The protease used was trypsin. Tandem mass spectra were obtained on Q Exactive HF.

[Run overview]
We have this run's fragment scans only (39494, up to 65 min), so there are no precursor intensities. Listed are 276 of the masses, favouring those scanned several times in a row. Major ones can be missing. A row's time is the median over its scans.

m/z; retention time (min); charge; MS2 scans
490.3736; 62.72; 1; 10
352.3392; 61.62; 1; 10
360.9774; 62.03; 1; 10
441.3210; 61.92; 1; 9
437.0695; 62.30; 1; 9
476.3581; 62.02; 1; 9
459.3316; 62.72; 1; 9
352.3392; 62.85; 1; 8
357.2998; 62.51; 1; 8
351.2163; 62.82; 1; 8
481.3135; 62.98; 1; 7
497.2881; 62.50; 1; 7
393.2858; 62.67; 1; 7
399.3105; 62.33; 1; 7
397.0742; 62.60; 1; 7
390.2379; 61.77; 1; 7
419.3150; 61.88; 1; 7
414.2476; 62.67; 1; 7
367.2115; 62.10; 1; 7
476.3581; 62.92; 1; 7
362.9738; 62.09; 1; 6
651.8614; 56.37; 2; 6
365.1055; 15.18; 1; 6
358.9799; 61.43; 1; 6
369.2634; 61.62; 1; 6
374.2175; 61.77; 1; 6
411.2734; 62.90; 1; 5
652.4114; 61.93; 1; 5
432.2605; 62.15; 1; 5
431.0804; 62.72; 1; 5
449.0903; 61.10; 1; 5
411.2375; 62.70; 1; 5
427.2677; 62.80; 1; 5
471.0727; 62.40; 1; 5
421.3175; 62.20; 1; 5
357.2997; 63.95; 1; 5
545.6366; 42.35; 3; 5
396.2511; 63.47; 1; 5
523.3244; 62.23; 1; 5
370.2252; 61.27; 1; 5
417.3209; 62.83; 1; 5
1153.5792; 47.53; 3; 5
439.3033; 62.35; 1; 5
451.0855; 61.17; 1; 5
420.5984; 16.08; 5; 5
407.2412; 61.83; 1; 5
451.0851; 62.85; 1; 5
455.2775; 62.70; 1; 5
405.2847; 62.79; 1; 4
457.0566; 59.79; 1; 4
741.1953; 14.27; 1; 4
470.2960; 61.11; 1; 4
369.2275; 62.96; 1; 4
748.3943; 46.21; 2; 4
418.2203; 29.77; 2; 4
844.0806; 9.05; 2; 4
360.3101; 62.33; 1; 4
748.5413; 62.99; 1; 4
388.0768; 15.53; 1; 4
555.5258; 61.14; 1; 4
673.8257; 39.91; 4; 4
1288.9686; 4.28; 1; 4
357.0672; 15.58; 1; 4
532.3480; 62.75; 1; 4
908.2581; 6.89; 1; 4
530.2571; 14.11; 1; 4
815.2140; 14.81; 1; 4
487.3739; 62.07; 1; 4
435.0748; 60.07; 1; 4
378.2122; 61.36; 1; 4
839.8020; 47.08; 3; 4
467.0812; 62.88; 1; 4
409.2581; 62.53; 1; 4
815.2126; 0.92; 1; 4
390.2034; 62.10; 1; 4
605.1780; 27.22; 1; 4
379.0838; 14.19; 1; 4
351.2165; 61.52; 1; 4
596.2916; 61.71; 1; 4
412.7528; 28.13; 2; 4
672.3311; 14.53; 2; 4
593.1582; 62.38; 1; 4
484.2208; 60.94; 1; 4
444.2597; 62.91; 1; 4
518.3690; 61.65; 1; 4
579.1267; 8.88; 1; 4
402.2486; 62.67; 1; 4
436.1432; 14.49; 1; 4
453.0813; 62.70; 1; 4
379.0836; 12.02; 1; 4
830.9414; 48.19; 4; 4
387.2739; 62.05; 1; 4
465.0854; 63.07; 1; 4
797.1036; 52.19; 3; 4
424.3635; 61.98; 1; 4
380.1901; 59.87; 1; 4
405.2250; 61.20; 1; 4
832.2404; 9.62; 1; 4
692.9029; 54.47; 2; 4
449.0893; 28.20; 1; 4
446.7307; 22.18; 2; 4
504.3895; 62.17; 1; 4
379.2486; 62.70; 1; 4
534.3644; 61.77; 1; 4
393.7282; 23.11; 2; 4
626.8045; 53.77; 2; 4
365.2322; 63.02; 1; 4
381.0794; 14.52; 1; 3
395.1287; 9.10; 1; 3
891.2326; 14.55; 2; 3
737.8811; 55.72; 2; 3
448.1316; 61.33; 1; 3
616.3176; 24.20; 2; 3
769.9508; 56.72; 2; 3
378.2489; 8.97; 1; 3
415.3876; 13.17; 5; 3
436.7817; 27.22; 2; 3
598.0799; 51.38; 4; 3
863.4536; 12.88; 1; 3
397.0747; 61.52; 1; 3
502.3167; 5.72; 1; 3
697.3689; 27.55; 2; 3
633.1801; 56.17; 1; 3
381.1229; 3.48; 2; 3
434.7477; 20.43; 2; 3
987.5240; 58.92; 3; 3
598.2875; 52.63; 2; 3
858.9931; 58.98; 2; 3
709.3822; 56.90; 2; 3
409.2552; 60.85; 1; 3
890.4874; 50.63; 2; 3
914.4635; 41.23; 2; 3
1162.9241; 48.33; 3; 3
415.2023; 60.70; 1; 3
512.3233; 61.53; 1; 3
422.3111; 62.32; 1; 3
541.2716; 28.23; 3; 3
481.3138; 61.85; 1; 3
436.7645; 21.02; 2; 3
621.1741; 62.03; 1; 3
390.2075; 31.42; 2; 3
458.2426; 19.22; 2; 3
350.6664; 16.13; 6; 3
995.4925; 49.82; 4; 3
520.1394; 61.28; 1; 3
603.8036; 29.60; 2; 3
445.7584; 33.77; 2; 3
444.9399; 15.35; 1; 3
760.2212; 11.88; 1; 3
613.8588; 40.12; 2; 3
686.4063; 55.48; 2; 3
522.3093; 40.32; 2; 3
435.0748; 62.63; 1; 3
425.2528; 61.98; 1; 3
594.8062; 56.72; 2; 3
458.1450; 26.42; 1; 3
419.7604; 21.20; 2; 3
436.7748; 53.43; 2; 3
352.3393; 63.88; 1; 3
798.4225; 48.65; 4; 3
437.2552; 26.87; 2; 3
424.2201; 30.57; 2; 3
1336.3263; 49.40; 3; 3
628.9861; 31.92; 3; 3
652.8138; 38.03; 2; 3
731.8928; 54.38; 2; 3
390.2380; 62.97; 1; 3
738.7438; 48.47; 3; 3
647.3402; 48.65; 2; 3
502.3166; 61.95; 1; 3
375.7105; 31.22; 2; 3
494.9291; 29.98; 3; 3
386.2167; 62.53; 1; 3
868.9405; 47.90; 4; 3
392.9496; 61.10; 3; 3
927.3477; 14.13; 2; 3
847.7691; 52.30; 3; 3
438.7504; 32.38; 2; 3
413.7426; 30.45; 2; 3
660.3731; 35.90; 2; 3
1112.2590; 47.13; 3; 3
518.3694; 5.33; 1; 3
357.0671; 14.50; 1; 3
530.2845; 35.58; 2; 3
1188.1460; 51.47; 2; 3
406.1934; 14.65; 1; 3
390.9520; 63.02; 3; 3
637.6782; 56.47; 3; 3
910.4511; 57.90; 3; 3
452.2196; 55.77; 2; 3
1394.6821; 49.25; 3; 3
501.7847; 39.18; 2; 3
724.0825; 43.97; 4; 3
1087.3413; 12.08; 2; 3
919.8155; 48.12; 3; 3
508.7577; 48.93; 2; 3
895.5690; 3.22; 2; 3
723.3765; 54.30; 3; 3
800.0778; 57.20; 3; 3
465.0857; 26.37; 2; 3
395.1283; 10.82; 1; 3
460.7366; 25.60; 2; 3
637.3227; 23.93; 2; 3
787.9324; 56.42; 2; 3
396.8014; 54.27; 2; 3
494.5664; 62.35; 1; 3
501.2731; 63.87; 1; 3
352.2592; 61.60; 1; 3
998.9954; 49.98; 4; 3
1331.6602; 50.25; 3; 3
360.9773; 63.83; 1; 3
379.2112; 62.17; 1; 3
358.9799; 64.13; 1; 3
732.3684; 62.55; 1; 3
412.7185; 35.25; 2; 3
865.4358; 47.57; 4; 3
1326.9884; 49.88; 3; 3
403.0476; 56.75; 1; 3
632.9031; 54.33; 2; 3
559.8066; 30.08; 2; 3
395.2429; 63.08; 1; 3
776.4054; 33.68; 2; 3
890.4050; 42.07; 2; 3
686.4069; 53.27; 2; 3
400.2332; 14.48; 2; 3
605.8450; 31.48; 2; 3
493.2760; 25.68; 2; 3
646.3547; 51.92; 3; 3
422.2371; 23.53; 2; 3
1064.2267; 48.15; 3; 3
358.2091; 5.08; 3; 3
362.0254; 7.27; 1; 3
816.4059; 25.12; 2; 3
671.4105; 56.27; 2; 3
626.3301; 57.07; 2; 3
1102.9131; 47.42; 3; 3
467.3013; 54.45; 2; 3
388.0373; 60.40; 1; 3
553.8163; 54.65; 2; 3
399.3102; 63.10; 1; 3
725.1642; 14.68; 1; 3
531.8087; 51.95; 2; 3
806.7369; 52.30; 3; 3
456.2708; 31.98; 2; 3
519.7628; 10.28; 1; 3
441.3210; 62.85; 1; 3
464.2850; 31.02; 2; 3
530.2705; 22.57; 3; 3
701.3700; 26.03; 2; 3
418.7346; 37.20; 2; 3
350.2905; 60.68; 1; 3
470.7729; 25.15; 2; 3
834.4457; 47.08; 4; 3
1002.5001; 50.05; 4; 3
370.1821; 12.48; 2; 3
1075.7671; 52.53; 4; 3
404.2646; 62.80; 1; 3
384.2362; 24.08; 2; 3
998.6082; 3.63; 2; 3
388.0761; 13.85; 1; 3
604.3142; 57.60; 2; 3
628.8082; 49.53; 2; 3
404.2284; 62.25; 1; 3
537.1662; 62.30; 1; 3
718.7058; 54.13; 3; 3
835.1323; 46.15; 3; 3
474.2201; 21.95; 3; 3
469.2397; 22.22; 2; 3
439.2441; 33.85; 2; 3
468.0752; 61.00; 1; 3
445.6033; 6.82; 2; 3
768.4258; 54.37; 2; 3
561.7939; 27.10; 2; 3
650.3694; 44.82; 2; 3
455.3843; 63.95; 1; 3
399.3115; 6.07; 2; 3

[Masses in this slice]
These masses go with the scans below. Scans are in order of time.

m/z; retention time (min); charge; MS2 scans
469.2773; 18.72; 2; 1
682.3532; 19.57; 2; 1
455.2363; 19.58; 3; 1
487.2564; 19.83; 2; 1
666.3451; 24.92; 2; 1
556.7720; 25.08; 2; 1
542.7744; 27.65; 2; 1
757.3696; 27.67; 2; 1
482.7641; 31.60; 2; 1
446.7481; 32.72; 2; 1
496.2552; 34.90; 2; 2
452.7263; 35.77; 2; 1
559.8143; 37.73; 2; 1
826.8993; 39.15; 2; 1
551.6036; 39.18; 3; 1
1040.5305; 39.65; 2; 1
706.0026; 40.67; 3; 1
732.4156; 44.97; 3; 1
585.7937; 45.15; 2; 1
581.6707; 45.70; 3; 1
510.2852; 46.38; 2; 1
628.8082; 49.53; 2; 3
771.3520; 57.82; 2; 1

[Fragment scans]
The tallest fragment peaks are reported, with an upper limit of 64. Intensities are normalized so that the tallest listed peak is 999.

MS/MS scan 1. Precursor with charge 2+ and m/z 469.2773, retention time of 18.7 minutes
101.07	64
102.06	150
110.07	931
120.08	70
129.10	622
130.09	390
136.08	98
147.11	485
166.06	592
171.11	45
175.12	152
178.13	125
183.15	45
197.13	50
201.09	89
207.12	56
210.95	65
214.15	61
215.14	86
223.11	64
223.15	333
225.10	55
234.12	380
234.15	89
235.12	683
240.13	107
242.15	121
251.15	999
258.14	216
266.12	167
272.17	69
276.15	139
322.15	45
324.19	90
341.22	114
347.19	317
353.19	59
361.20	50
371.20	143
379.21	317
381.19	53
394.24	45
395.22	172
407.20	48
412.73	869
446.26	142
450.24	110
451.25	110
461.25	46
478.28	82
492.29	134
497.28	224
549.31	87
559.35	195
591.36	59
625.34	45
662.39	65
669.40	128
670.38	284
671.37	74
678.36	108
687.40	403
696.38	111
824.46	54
ID: LHQLVAEK - 0.99
Fragment matches: 101.07 = immonium Q, 102.06 = immonium E, 110.07 = immonium H, 129.10 = y1-H2O, 130.09 = y1-NH3, 147.11 = y1, 171.11 = VA internal, 201.09 = AE internal, 214.15 = QL-CO internal, 223.15 = a2, 242.15 = QL internal, 251.15 = b2, 258.14 = y2-H2O, 266.12 = HQ internal, 276.15 = y2, 341.22 = QLV internal, 347.19 = y3, 361.20 = b3-H2O, 379.21 = b3, 412.73 = y7²⁺, 446.26 = y4, 478.28 = HQLV internal, 492.29 = b4, 559.35 = y5, 591.36 = b5, 662.39 = b6, 669.40 = y6-H2O, 670.38 = y6-NH3, 687.40 = y6, 824.46 = y7

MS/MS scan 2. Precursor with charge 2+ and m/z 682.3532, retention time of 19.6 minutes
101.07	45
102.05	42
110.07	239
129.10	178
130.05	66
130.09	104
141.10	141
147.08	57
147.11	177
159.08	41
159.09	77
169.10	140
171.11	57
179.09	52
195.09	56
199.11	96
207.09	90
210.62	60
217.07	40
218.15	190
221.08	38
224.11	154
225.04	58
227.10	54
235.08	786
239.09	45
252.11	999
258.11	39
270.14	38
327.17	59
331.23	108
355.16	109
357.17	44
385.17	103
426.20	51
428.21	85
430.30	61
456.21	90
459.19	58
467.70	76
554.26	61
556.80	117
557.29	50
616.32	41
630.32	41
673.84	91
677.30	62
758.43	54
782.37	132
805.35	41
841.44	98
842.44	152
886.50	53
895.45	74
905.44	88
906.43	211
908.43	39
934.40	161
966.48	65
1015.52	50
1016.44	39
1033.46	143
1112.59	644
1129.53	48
ID: NHPEQAQEVLAK - 0.99
Fragment matches: 101.07 = immonium Q, 102.05 = immonium E, 110.07 = immonium H, 129.10 = y1-H2O, 130.09 = y1-NH3, 147.11 = y1, 199.11 = PE-CO internal, 218.15 = y2, 224.11 = a2, 227.10 = PE internal, 235.08 = b2-NH3, 252.11 = b2, 258.11 = EQ internal, 331.23 = y3, 355.16 = PEQ internal, 357.17 = QEV internal, 426.20 = PEQA internal, 428.21 = AQEV internal, 430.30 = y4, 459.19 = b8-NH3²⁺, 467.70 = b8²⁺, 554.26 = PEQAQ internal, 556.80 = y10²⁺, 616.32 = y11-H2O²⁺, 673.84 = precursor-NH3²⁺, 677.30 = b6, 758.43 = y7, 805.35 = b7, 886.50 = y8, 934.40 = b8, 1016.44 = b9-NH3, 1033.46 = b9, 1112.59 = y10, 1129.53 = b10-NH3
Another precursor seems to contribute: APTGEPAAAAEM[Oxidation]TK (2+, m/z 680.82): 169.10 = b2, 270.14 = b3, 327.17 = b4, 456.21 = b5, 905.44 = y9

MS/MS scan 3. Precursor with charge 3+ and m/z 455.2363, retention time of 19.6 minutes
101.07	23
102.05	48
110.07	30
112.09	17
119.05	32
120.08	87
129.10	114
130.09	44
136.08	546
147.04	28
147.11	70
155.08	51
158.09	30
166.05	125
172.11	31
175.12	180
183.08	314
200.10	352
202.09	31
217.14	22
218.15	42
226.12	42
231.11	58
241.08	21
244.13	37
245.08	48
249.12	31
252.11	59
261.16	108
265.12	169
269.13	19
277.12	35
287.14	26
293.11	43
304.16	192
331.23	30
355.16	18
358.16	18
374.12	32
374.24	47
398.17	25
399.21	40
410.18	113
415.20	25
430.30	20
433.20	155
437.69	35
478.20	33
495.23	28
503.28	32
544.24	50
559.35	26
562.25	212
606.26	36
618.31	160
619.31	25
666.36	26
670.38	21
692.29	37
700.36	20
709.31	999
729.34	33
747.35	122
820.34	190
The same neutral mass as scan 2, in a different charge state and at about the same time. The peaks in common include scan 2's b2, y1, y2, y3 and y4.
ID: NHPEQAQEVLAK - 0.90
Fragment matches: 101.07 = immonium Q, 102.05 = immonium E, 110.07 = immonium H, 129.10 = y1-H2O, 130.09 = y1-NH3, 147.11 = y1, 218.15 = y2, 252.11 = b2, 331.23 = y3, 430.30 = y4, 478.20 = b4, 559.35 = y5, 606.26 = b5, 670.38 = y6-NH3

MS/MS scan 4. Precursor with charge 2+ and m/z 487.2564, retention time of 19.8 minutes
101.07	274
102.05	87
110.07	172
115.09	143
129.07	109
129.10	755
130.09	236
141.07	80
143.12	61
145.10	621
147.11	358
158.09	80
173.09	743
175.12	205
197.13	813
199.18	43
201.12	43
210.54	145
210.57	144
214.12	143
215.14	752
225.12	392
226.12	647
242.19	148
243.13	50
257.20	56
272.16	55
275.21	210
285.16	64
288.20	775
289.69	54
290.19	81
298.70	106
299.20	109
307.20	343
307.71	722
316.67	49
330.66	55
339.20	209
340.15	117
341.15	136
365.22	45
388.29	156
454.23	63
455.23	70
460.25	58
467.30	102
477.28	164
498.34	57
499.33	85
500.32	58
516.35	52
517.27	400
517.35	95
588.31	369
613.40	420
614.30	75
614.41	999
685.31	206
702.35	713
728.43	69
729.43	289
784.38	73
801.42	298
ID: TAVNAGGDIR - 0.99
Fragment matches: 145.10 = a2, 158.09 = y1-NH3, 173.09 = b2, 175.12 = y1, 272.16 = b3, 285.16 = AVN internal, 288.20 = y2, 460.25 = y4, 517.27 = y5, 588.31 = y6, 685.31 = y7-NH3, 702.35 = y7, 784.38 = y8-NH3, 801.42 = y8

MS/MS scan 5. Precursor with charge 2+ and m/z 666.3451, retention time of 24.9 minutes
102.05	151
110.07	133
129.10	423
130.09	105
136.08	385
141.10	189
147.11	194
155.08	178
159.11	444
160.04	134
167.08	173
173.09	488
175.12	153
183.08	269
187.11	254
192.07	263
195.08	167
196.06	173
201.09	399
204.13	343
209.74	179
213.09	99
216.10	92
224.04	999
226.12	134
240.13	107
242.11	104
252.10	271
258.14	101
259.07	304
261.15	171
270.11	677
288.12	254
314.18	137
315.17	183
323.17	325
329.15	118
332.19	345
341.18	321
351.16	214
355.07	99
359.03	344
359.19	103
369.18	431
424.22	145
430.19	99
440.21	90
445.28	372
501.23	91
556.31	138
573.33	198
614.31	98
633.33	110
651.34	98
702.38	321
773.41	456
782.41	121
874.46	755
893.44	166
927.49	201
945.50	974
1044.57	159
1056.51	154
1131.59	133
ID: EASVATAEQLQGK - 0.99
Fragment matches: 102.05 = a1, 129.10 = y1-H2O, 130.09 = y1-NH3, 147.11 = y1, 173.09 = a2, 183.08 = b2-H2O, 187.11 = y2-NH3, 201.09 = b2, 204.13 = y2, 240.13 = ASV-H2O internal, 258.14 = ASV internal, 270.11 = b3-H2O, 288.12 = b3, 314.18 = y3-H2O, 315.17 = y3-NH3, 329.15 = AEQ internal, 332.19 = y3, 359.19 = SVAT internal, 369.18 = b4-H2O, 430.19 = TAEQ internal, 440.21 = b5-H2O, 445.28 = y4, 556.31 = y5-NH3, 573.33 = y5, 702.38 = y6, 773.41 = y7, 874.46 = y8, 927.49 = y9-H2O, 945.50 = y9, 1044.57 = y10, 1131.59 = y11
Another precursor seems to contribute: EM[Oxidation]YGNANLYNK (2+, m/z 666.80): 261.15 = y2, 424.22 = y3, 651.34 = y5, 893.44 = y8, 1056.51 = y9

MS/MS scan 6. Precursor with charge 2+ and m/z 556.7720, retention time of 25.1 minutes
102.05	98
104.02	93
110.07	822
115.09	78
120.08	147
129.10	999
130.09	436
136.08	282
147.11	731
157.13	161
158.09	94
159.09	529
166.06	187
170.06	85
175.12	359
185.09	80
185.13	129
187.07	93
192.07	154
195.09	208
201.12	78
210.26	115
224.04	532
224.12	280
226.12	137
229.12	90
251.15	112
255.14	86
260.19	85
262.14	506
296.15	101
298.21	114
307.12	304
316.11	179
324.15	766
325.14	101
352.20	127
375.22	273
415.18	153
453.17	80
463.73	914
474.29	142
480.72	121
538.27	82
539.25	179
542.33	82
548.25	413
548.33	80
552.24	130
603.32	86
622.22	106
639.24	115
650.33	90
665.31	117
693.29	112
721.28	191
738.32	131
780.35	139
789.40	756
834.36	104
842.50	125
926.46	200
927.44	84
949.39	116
ID: WHGEEVLDK - 0.99
Fragment matches: 102.05 = immonium E, 110.07 = immonium H, 129.10 = y1-H2O, 130.09 = y1-NH3, 147.11 = y1, 159.09 = immonium W, 195.09 = HG internal, 201.12 = EV-CO internal, 229.12 = EV internal, 262.14 = y2, 296.15 = a2, 316.11 = GEE internal, 324.15 = b2, 375.22 = y3, 415.18 = GEEV internal, 463.73 = y8²⁺, 474.29 = y4, 738.32 = b6, 789.40 = y7, 926.46 = y8

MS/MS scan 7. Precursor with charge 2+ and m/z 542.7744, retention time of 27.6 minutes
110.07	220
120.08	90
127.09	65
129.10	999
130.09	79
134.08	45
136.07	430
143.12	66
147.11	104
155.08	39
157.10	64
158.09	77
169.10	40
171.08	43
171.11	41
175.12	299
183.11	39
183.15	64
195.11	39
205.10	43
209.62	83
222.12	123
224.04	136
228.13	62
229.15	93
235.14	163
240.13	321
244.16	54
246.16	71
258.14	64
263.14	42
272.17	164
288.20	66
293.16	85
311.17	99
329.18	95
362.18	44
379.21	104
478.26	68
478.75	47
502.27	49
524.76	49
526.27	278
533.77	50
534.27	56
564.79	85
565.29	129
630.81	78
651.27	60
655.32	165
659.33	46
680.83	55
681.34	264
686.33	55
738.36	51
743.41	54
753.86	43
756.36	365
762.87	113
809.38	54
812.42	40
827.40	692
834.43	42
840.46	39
ID: EKATEFGFR - 0.99
Fragment matches: 120.08 = immonium F, 158.09 = y1-NH3, 175.12 = y1, 240.13 = b2-H2O, 258.14 = b2, 311.17 = b3-H2O, 329.18 = b3, 362.18 = y3-NH3, 379.21 = y3, 478.26 = y8²⁺, 526.27 = y4, 533.77 = precursor-H2O²⁺, 534.27 = precursor-H2O²⁺+i, 655.32 = y5, 756.36 = y6, 809.38 = y7-H2O, 827.40 = y7

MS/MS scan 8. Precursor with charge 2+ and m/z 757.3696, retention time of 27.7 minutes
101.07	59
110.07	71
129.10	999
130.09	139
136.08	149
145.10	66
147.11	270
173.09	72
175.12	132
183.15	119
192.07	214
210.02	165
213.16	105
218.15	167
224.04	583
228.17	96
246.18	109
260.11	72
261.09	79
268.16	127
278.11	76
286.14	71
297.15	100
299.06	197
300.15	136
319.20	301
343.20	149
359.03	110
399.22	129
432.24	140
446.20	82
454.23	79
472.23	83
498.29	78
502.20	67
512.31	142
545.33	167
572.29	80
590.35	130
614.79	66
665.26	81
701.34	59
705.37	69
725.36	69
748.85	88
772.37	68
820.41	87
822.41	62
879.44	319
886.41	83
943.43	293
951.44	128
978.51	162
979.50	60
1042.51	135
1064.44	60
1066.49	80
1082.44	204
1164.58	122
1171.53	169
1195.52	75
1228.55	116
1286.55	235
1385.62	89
ID: KVDGYMDDSAITAK - 0.90
Fragment matches: 129.10 = y1-H2O, 130.09 = y1-NH3, 136.08 = immonium Y, 147.11 = y1, 218.15 = y2, 228.17 = b2, 319.20 = y3, 343.20 = b3, 590.35 = y6, 705.37 = y7, 748.85 = precursor-NH3²⁺, 820.41 = y8, 951.44 = y9, 1064.44 = b10-H2O, 1082.44 = b10, 1171.53 = y11, 1195.52 = b11, 1286.55 = y12, 1385.62 = y13

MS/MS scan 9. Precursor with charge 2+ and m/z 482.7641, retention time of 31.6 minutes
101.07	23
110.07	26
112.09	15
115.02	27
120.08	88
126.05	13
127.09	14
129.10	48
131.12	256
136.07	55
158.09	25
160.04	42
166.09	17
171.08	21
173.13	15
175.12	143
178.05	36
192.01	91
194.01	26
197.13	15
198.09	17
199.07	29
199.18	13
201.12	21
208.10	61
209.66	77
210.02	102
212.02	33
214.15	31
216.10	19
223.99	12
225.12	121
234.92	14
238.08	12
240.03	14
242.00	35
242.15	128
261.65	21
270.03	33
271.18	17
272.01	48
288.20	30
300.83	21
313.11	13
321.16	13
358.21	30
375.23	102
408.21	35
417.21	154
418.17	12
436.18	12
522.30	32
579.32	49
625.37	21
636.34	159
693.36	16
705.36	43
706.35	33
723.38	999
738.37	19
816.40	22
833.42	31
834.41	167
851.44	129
ID: IQSGGFSLR - 0.99
Fragment matches: 101.07 = immonium Q, 112.09 = immonium R-NH3, 120.08 = immonium F, 158.09 = y1-NH3, 173.13 = SL-CO internal, 175.12 = y1, 198.09 = QS-H2O internal, 201.12 = SL internal, 214.15 = a2, 216.10 = QS internal, 225.12 = b2-NH3, 242.15 = b2, 261.65 = y4²⁺, 271.18 = y2-NH3, 288.20 = y2, 358.21 = y3-NH3, 375.23 = y3, 417.21 = y8-H2O²⁺, 522.30 = y4, 579.32 = y5, 636.34 = y6, 705.36 = y7-H2O, 706.35 = y7-NH3, 723.38 = y7, 833.42 = y8-H2O, 834.41 = y8-NH3, 851.44 = y8

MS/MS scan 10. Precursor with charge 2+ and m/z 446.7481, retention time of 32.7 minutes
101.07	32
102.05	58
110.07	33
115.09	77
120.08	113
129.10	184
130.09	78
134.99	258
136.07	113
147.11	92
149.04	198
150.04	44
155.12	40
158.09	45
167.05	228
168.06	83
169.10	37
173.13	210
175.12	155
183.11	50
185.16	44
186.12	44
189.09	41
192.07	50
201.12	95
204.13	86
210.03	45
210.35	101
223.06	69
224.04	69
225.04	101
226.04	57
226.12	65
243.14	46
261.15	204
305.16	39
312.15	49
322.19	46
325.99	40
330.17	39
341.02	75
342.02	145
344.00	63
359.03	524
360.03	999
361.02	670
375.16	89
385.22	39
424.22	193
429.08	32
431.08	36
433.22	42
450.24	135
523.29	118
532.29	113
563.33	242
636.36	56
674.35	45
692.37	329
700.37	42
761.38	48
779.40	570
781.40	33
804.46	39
ID: LSEIQFR - 0.99
Fragment matches: 101.07 = immonium Q, 102.05 = immonium E, 120.08 = immonium F, 158.09 = y1-NH3, 173.13 = a2, 175.12 = y1, 183.11 = b2-H2O, 201.12 = b2, 305.16 = y2-NH3, 312.15 = b3-H2O, 322.19 = y2, 330.17 = b3, 433.22 = y3-NH3, 450.24 = y3, 563.33 = y4, 674.35 = y5-H2O, 692.37 = y5, 779.40 = y6

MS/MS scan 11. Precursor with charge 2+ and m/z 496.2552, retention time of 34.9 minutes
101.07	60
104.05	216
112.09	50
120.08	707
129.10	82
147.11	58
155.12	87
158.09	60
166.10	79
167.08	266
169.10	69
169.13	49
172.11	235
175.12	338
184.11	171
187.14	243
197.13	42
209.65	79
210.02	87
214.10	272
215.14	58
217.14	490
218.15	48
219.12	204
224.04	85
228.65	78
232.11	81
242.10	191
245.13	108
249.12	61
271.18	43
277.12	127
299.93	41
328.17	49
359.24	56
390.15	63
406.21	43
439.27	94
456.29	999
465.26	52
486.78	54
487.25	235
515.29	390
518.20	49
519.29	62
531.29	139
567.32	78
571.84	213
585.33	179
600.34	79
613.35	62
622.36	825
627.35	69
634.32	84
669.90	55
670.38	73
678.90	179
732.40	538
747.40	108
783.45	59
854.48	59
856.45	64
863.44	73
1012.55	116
ID: QMFEPALR - 0.99
Fragment matches: 101.07 = a1, 104.05 = immonium M, 112.09 = immonium R-NH3, 120.08 = immonium F, 158.09 = y1-NH3, 169.10 = PA internal, 175.12 = y1, 228.65 = y4²⁺, 232.11 = a2, 242.10 = b2-H2O, 249.12 = FE-CO internal, 271.18 = y2-NH3, 277.12 = FE internal, 359.24 = y3, 390.15 = b3-NH3, 439.27 = y4-NH3, 456.29 = y4, 487.25 = precursor-H2O²⁺, 518.20 = b4-H2O, 567.32 = y5-H2O, 585.33 = y5, 732.40 = y6, 863.44 = y7

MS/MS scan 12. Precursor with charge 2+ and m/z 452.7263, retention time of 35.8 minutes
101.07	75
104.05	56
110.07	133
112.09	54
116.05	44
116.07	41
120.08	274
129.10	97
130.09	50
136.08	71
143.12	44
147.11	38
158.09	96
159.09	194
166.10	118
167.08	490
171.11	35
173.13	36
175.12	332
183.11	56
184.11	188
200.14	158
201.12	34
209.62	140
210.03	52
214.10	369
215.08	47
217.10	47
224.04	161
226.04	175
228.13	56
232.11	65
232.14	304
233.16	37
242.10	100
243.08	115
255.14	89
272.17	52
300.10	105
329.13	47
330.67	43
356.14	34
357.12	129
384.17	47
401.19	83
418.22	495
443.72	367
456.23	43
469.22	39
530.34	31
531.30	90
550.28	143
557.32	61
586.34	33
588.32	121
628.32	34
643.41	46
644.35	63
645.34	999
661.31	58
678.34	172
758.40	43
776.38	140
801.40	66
ID: QMGGLWGR - 0.99
Fragment matches: 101.07 = a1, 104.05 = immonium M, 112.09 = immonium R-NH3, 143.12 = GL-CO internal, 158.09 = y1-NH3, 159.09 = immonium W, 171.11 = GL internal, 175.12 = y1, 228.13 = GGL internal, 232.11 = a2, 232.14 = y2, 242.10 = b2-H2O, 243.08 = b2-NH3, 300.10 = b3-NH3, 356.14 = b4-H2O, 357.12 = b4-NH3, 401.19 = y3-NH3, 418.22 = y3, 443.72 = precursor-H2O²⁺, 469.22 = b5-H2O, 531.30 = y4, 588.32 = y5, 628.32 = y6-NH3, 645.34 = y6, 776.38 = y7

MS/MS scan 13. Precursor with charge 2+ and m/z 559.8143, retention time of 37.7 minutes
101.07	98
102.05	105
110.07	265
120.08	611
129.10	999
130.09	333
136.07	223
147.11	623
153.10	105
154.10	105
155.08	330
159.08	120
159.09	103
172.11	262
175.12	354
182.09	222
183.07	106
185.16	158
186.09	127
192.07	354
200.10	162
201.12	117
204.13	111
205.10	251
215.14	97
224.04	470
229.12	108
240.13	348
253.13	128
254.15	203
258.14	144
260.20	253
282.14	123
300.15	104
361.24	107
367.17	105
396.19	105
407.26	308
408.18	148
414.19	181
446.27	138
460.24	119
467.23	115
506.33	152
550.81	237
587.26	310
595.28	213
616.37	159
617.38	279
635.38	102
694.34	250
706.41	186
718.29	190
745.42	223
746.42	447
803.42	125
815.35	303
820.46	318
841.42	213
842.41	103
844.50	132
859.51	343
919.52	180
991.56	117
ID: QAVNAEVFLK - 0.99
Fragment matches: 101.07 = a1, 102.05 = immonium E, 120.08 = immonium F, 129.10 = y1-H2O, 130.09 = y1-NH3, 147.11 = y1, 172.11 = a2, 182.09 = b2-H2O, 183.07 = b2-NH3, 200.10 = b2, 260.20 = y2, 282.14 = b3-NH3, 300.15 = AEV internal, 396.19 = b4-NH3, 407.26 = y3, 414.19 = VNAE internal, 467.23 = b5-NH3, 506.33 = y4, 550.81 = precursor-H2O²⁺, 595.28 = b6-H2O, 635.38 = y5, 694.34 = b7-H2O, 706.41 = y6, 803.42 = y7-NH3, 820.46 = y7, 841.42 = b8-H2O, 842.41 = b8-NH3, 919.52 = y8

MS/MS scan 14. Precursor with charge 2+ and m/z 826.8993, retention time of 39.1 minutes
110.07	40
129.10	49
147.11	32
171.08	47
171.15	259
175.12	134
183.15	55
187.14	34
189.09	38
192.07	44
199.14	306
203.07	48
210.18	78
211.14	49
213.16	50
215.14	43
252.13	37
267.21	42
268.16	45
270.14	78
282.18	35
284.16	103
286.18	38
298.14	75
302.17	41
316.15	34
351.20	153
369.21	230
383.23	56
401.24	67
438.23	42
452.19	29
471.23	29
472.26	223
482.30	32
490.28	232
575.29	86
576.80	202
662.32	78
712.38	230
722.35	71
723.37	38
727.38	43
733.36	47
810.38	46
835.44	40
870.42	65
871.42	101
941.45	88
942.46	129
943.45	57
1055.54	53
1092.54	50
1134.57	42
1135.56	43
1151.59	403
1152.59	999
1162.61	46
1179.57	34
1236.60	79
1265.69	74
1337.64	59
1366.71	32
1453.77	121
ID: DSLTGSEQIFHSGFK - 0.90
Fragment matches: 110.07 = immonium H, 129.10 = y1-H2O, 147.11 = y1, 203.07 = b2, 298.14 = b3-H2O, 316.15 = b3, 351.20 = y3, 438.23 = y4, 575.29 = y5, 722.35 = y6, 835.44 = y7, 1092.54 = y9, 1179.57 = y10, 1236.60 = y11, 1337.64 = y12

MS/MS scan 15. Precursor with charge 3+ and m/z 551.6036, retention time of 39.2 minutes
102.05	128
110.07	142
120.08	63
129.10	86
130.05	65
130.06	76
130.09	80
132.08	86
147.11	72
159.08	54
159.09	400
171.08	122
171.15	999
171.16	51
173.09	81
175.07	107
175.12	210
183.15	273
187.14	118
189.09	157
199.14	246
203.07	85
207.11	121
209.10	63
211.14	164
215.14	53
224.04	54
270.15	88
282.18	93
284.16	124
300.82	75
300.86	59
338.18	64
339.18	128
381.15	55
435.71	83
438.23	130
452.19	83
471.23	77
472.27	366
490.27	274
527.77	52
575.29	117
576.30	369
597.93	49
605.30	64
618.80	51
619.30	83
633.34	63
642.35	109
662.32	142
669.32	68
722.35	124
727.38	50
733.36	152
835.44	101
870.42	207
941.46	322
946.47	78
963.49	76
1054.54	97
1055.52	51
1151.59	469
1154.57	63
Same neutral mass as scan 14, in a different charge state and at about the same time. Shared peaks include that scan's b2, y1, y4, y5, y6 and y7.
ID: DSLTGSEQIFHSGFK - 0.90
Fragment matches: 102.05 = immonium E, 110.07 = immonium H, 120.08 = immonium F, 129.10 = y1-H2O, 130.09 = y1-NH3, 147.11 = y1, 175.07 = a2, 203.07 = b2, 438.23 = y4, 575.29 = y5, 618.80 = y11²⁺, 669.32 = y12²⁺, 722.35 = y6, 835.44 = y7, 946.47 = y8-NH3, 963.49 = y8

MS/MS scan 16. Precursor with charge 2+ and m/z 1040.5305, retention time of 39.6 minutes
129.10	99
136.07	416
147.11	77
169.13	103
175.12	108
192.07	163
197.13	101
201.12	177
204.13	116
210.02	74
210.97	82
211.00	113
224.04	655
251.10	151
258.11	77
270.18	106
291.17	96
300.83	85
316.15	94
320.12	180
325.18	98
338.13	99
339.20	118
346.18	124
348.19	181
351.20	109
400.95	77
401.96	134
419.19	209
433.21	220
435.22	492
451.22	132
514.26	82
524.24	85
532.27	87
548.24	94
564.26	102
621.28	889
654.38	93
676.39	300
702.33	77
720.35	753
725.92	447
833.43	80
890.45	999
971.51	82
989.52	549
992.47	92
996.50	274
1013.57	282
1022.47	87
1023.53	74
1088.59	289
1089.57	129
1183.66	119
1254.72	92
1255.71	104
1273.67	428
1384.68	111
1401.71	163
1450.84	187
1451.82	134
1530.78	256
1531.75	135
ID: ISYSVEQGQVVGIVGESGSGK - 0.99
Fragment matches: 129.10 = y1-H2O, 136.07 = immonium Y, 147.11 = y1, 201.12 = b2, 204.13 = y2, 251.10 = SY internal, 258.11 = EQ internal, 270.18 = VGI internal, 291.17 = y3, 316.15 = SVE internal, 320.12 = SYS-H2O internal, 338.13 = SYS internal, 346.18 = b3-H2O, 348.19 = y4, 433.21 = b4-H2O, 435.22 = y5, 451.22 = b4, 532.27 = b5-H2O, 564.26 = y6, 621.28 = y7, 702.33 = y8-H2O, 720.35 = y8, 833.43 = y9, 890.45 = y10, 971.51 = y11-H2O, 989.52 = y11, 992.47 = b9, 1088.59 = y12, 1273.67 = y14, 1401.71 = y15, 1530.78 = y16

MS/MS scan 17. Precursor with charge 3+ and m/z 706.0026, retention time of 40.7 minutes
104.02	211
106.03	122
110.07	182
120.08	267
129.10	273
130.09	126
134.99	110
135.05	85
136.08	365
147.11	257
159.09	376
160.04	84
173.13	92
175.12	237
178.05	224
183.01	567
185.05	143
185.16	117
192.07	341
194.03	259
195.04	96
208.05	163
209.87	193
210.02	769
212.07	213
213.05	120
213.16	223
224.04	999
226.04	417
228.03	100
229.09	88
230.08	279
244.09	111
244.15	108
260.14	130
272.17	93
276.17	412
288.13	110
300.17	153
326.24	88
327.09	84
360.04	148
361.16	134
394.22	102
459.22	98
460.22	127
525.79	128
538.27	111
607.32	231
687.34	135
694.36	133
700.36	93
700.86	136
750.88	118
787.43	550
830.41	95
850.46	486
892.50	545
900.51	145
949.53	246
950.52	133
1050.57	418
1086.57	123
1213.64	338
ID: DNNNGTTWYTVGVRPMYK - 0.99
Fragment matches: 129.10 = y1-H2O, 130.09 = y1-NH3, 136.08 = immonium Y, 147.11 = y1, 159.09 = immonium W, 212.07 = b2-H2O, 213.05 = b2-NH3, 230.08 = b2, 327.09 = b3-NH3, 525.79 = y9²⁺, 538.27 = y4, 607.32 = y10²⁺, 694.36 = y5, 700.36 = y11²⁺, 700.86 = y11²⁺+i, 750.88 = y12²⁺, 850.46 = y7, 949.53 = y8, 1050.57 = y9, 1213.64 = y10

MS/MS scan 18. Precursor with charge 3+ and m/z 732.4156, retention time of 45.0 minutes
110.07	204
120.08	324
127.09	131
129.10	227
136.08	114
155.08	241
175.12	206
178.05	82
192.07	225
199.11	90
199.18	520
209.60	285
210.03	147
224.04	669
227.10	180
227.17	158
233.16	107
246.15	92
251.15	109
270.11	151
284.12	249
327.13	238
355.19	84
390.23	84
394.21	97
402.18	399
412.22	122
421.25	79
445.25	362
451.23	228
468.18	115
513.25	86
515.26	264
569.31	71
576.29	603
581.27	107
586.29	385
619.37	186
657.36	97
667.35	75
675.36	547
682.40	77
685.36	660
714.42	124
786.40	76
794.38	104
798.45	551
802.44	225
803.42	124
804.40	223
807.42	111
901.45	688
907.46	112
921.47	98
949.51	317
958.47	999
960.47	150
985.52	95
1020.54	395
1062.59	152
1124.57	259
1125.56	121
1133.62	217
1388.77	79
ID: LITDNHIGGVILFANNLKDK - 0.90
Fragment matches: 110.07 = immonium H, 120.08 = immonium F, 129.10 = y1-H2O, 199.18 = a2, 227.17 = b2, 390.23 = y3, 802.44 = y7, 807.42 = b7, 921.47 = b9, 949.51 = y8, 1020.54 = b10, 1062.59 = y9, 1133.62 = b11, 1388.77 = y13
Another precursor seems to contribute: TYHIAVLPGDGIGPEVMAQAR (3+, m/z 732.38): 175.12 = y1, 246.15 = y2, 402.18 = b3, 515.26 = b4, 576.29 = y5, 586.29 = b5, 675.36 = y6, 685.36 = b6, 798.45 = b7, 804.40 = y7, 901.45 = y8, 958.47 = y9

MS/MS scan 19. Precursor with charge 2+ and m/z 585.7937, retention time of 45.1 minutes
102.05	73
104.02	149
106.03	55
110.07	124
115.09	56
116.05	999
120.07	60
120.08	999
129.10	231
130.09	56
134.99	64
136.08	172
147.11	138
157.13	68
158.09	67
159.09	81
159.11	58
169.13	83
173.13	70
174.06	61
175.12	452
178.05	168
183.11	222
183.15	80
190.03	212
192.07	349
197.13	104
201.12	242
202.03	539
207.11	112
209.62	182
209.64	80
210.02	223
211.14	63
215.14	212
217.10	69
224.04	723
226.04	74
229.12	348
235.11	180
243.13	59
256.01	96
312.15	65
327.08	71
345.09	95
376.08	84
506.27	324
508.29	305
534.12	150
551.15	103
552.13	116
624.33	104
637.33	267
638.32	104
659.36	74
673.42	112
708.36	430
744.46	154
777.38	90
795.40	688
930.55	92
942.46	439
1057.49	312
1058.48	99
ID: LDFSAESFVR - 0.99
Fragment matches: 102.05 = immonium E, 120.08 = immonium F, 158.09 = y1-NH3, 175.12 = y1, 201.12 = a2, 229.12 = b2, 508.29 = y4, 637.33 = y5, 708.36 = y6, 795.40 = y7, 942.46 = y8, 1057.49 = y9

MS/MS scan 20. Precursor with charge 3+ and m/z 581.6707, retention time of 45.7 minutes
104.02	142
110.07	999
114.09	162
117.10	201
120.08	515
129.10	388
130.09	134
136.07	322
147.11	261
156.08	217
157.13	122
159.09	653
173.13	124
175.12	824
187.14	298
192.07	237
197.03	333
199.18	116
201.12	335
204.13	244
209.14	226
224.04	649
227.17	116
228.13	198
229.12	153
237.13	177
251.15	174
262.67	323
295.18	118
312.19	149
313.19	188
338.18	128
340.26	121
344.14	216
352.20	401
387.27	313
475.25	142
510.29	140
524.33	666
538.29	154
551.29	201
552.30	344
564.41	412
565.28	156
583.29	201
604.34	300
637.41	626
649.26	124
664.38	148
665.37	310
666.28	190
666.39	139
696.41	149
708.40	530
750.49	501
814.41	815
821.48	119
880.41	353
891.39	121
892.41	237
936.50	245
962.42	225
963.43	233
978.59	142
ID: TIHVEGQDILLHLVR - 0.50; or TIHVEGQDILLHIVR - 0.50
The I/L forms fit the peaks equally well.
Fragment matches, assuming the first: 110.07 = immonium H, 175.12 = y1, 187.14 = a2, 262.67 = y4²⁺, 340.26 = ILL internal, 352.20 = b3, 387.27 = y3, 510.29 = y13³⁺, 524.33 = y4, 637.41 = y5, 696.41 = y12²⁺, 750.49 = y6, 821.48 = y14²⁺, 880.41 = b8

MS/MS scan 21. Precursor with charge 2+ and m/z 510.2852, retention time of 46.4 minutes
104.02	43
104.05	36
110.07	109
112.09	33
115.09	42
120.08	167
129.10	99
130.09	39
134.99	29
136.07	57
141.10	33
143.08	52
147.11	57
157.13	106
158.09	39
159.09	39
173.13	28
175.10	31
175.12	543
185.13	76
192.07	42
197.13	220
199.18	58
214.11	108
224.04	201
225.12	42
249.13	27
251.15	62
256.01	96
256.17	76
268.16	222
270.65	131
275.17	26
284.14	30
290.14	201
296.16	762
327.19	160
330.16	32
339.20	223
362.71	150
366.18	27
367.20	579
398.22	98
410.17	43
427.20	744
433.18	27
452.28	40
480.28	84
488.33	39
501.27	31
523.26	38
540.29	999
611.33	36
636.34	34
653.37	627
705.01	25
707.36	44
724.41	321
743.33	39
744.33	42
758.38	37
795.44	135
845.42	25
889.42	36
ID: [Gln->pyro-Glu]-QLAALLHDR - 0.99
Fragment matches: 110.07 = immonium H, 112.09 = immonium R-NH3, 115.09 = AA-CO internal, 143.08 = AA internal, 157.13 = LA-CO internal, 158.09 = y1-NH3, 175.12 = y1, 185.13 = LA internal, 197.13 = a2, 225.12 = b2, 251.15 = LH internal, 256.17 = LAA internal, 268.16 = a3, 270.65 = y4²⁺, 290.14 = y2, 296.16 = b3, 327.19 = y5²⁺, 339.20 = a4, 362.71 = y6²⁺, 366.18 = LHD internal, 367.20 = b4, 398.22 = y7²⁺, 410.17 = y3-NH3, 427.20 = y3, 452.28 = a5, 480.28 = b5, 523.26 = y4-NH3, 540.29 = y4, 636.34 = y5-NH3, 653.37 = y5, 724.41 = y6, 795.44 = y7

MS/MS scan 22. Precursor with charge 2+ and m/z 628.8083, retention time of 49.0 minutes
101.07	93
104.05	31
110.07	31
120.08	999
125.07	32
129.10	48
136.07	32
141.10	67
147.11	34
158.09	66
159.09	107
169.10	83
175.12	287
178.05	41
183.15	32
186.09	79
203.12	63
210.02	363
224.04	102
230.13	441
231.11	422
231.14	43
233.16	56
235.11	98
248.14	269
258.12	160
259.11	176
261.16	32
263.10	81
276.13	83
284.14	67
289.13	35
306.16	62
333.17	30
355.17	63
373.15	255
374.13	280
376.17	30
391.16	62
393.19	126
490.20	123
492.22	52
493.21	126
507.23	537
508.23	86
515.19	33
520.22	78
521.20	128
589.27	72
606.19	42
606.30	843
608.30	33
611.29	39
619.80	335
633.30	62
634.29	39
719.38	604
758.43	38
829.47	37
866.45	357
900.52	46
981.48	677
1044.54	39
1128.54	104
ID: QFDFLVNSMR - 0.99
Fragment matches: 101.07 = a1, 104.05 = immonium M, 120.08 = immonium F, 158.09 = y1-NH3, 175.12 = y1, 233.16 = FL-CO internal, 235.11 = FD-CO internal, 248.14 = a2, 258.12 = b2-H2O, 259.11 = b2-NH3, 261.16 = FL internal, 263.10 = FD internal, 276.13 = b2, 289.13 = y2-NH3, 306.16 = y2, 373.15 = b3-H2O, 374.13 = b3-NH3, 391.16 = b3, 393.19 = y3, 490.20 = y4-NH3, 507.23 = y4, 520.22 = b4-H2O, 521.20 = b4-NH3, 589.27 = y5-NH3, 606.30 = y5, 619.80 = precursor-H2O²⁺, 633.30 = b5-H2O, 719.38 = y6, 866.45 = y7, 981.48 = y8, 1128.54 = y9

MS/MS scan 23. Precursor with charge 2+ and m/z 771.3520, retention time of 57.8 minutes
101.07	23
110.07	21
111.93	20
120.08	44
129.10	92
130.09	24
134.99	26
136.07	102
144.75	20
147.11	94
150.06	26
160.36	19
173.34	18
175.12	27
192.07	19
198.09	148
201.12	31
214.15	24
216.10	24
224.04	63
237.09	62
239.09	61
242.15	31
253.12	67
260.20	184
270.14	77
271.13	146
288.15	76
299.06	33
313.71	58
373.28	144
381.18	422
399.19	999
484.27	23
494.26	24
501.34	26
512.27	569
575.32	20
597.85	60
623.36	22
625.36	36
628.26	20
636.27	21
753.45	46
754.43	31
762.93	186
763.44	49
ID: no peptide assigned

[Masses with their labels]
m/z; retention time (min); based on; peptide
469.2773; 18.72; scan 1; LHQLVAEK
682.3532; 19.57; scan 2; NHPEQAQEVLAK
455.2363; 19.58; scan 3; NHPEQAQEVLAK
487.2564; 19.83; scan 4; TAVNAGGDIR
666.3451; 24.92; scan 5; EASVATAEQLQGK
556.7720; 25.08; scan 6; WHGEEVLDK
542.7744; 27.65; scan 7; EKATEFGFR
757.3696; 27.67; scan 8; KVDGYMDDSAITAK
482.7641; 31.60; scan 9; IQSGGFSLR
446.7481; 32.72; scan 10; LSEIQFR
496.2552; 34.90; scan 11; QMFEPALR
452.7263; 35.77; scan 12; QMGGLWGR
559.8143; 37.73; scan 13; QAVNAEVFLK
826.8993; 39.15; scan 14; DSLTGSEQIFHSGFK
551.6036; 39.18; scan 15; DSLTGSEQIFHSGFK
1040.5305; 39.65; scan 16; ISYSVEQGQVVGIVGESGSGK
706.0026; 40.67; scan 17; DNNNGTTWYTVGVRPMYK
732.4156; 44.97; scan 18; LITDNHIGGVILFANNLKDK
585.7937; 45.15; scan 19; LDFSAESFVR
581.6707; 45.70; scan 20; TIHVEGQDILLHLVR (I or L uncertain)
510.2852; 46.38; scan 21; [Gln->pyro-Glu]-QLAALLHDR
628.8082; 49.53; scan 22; QFDFLVNSMR
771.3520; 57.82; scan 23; no label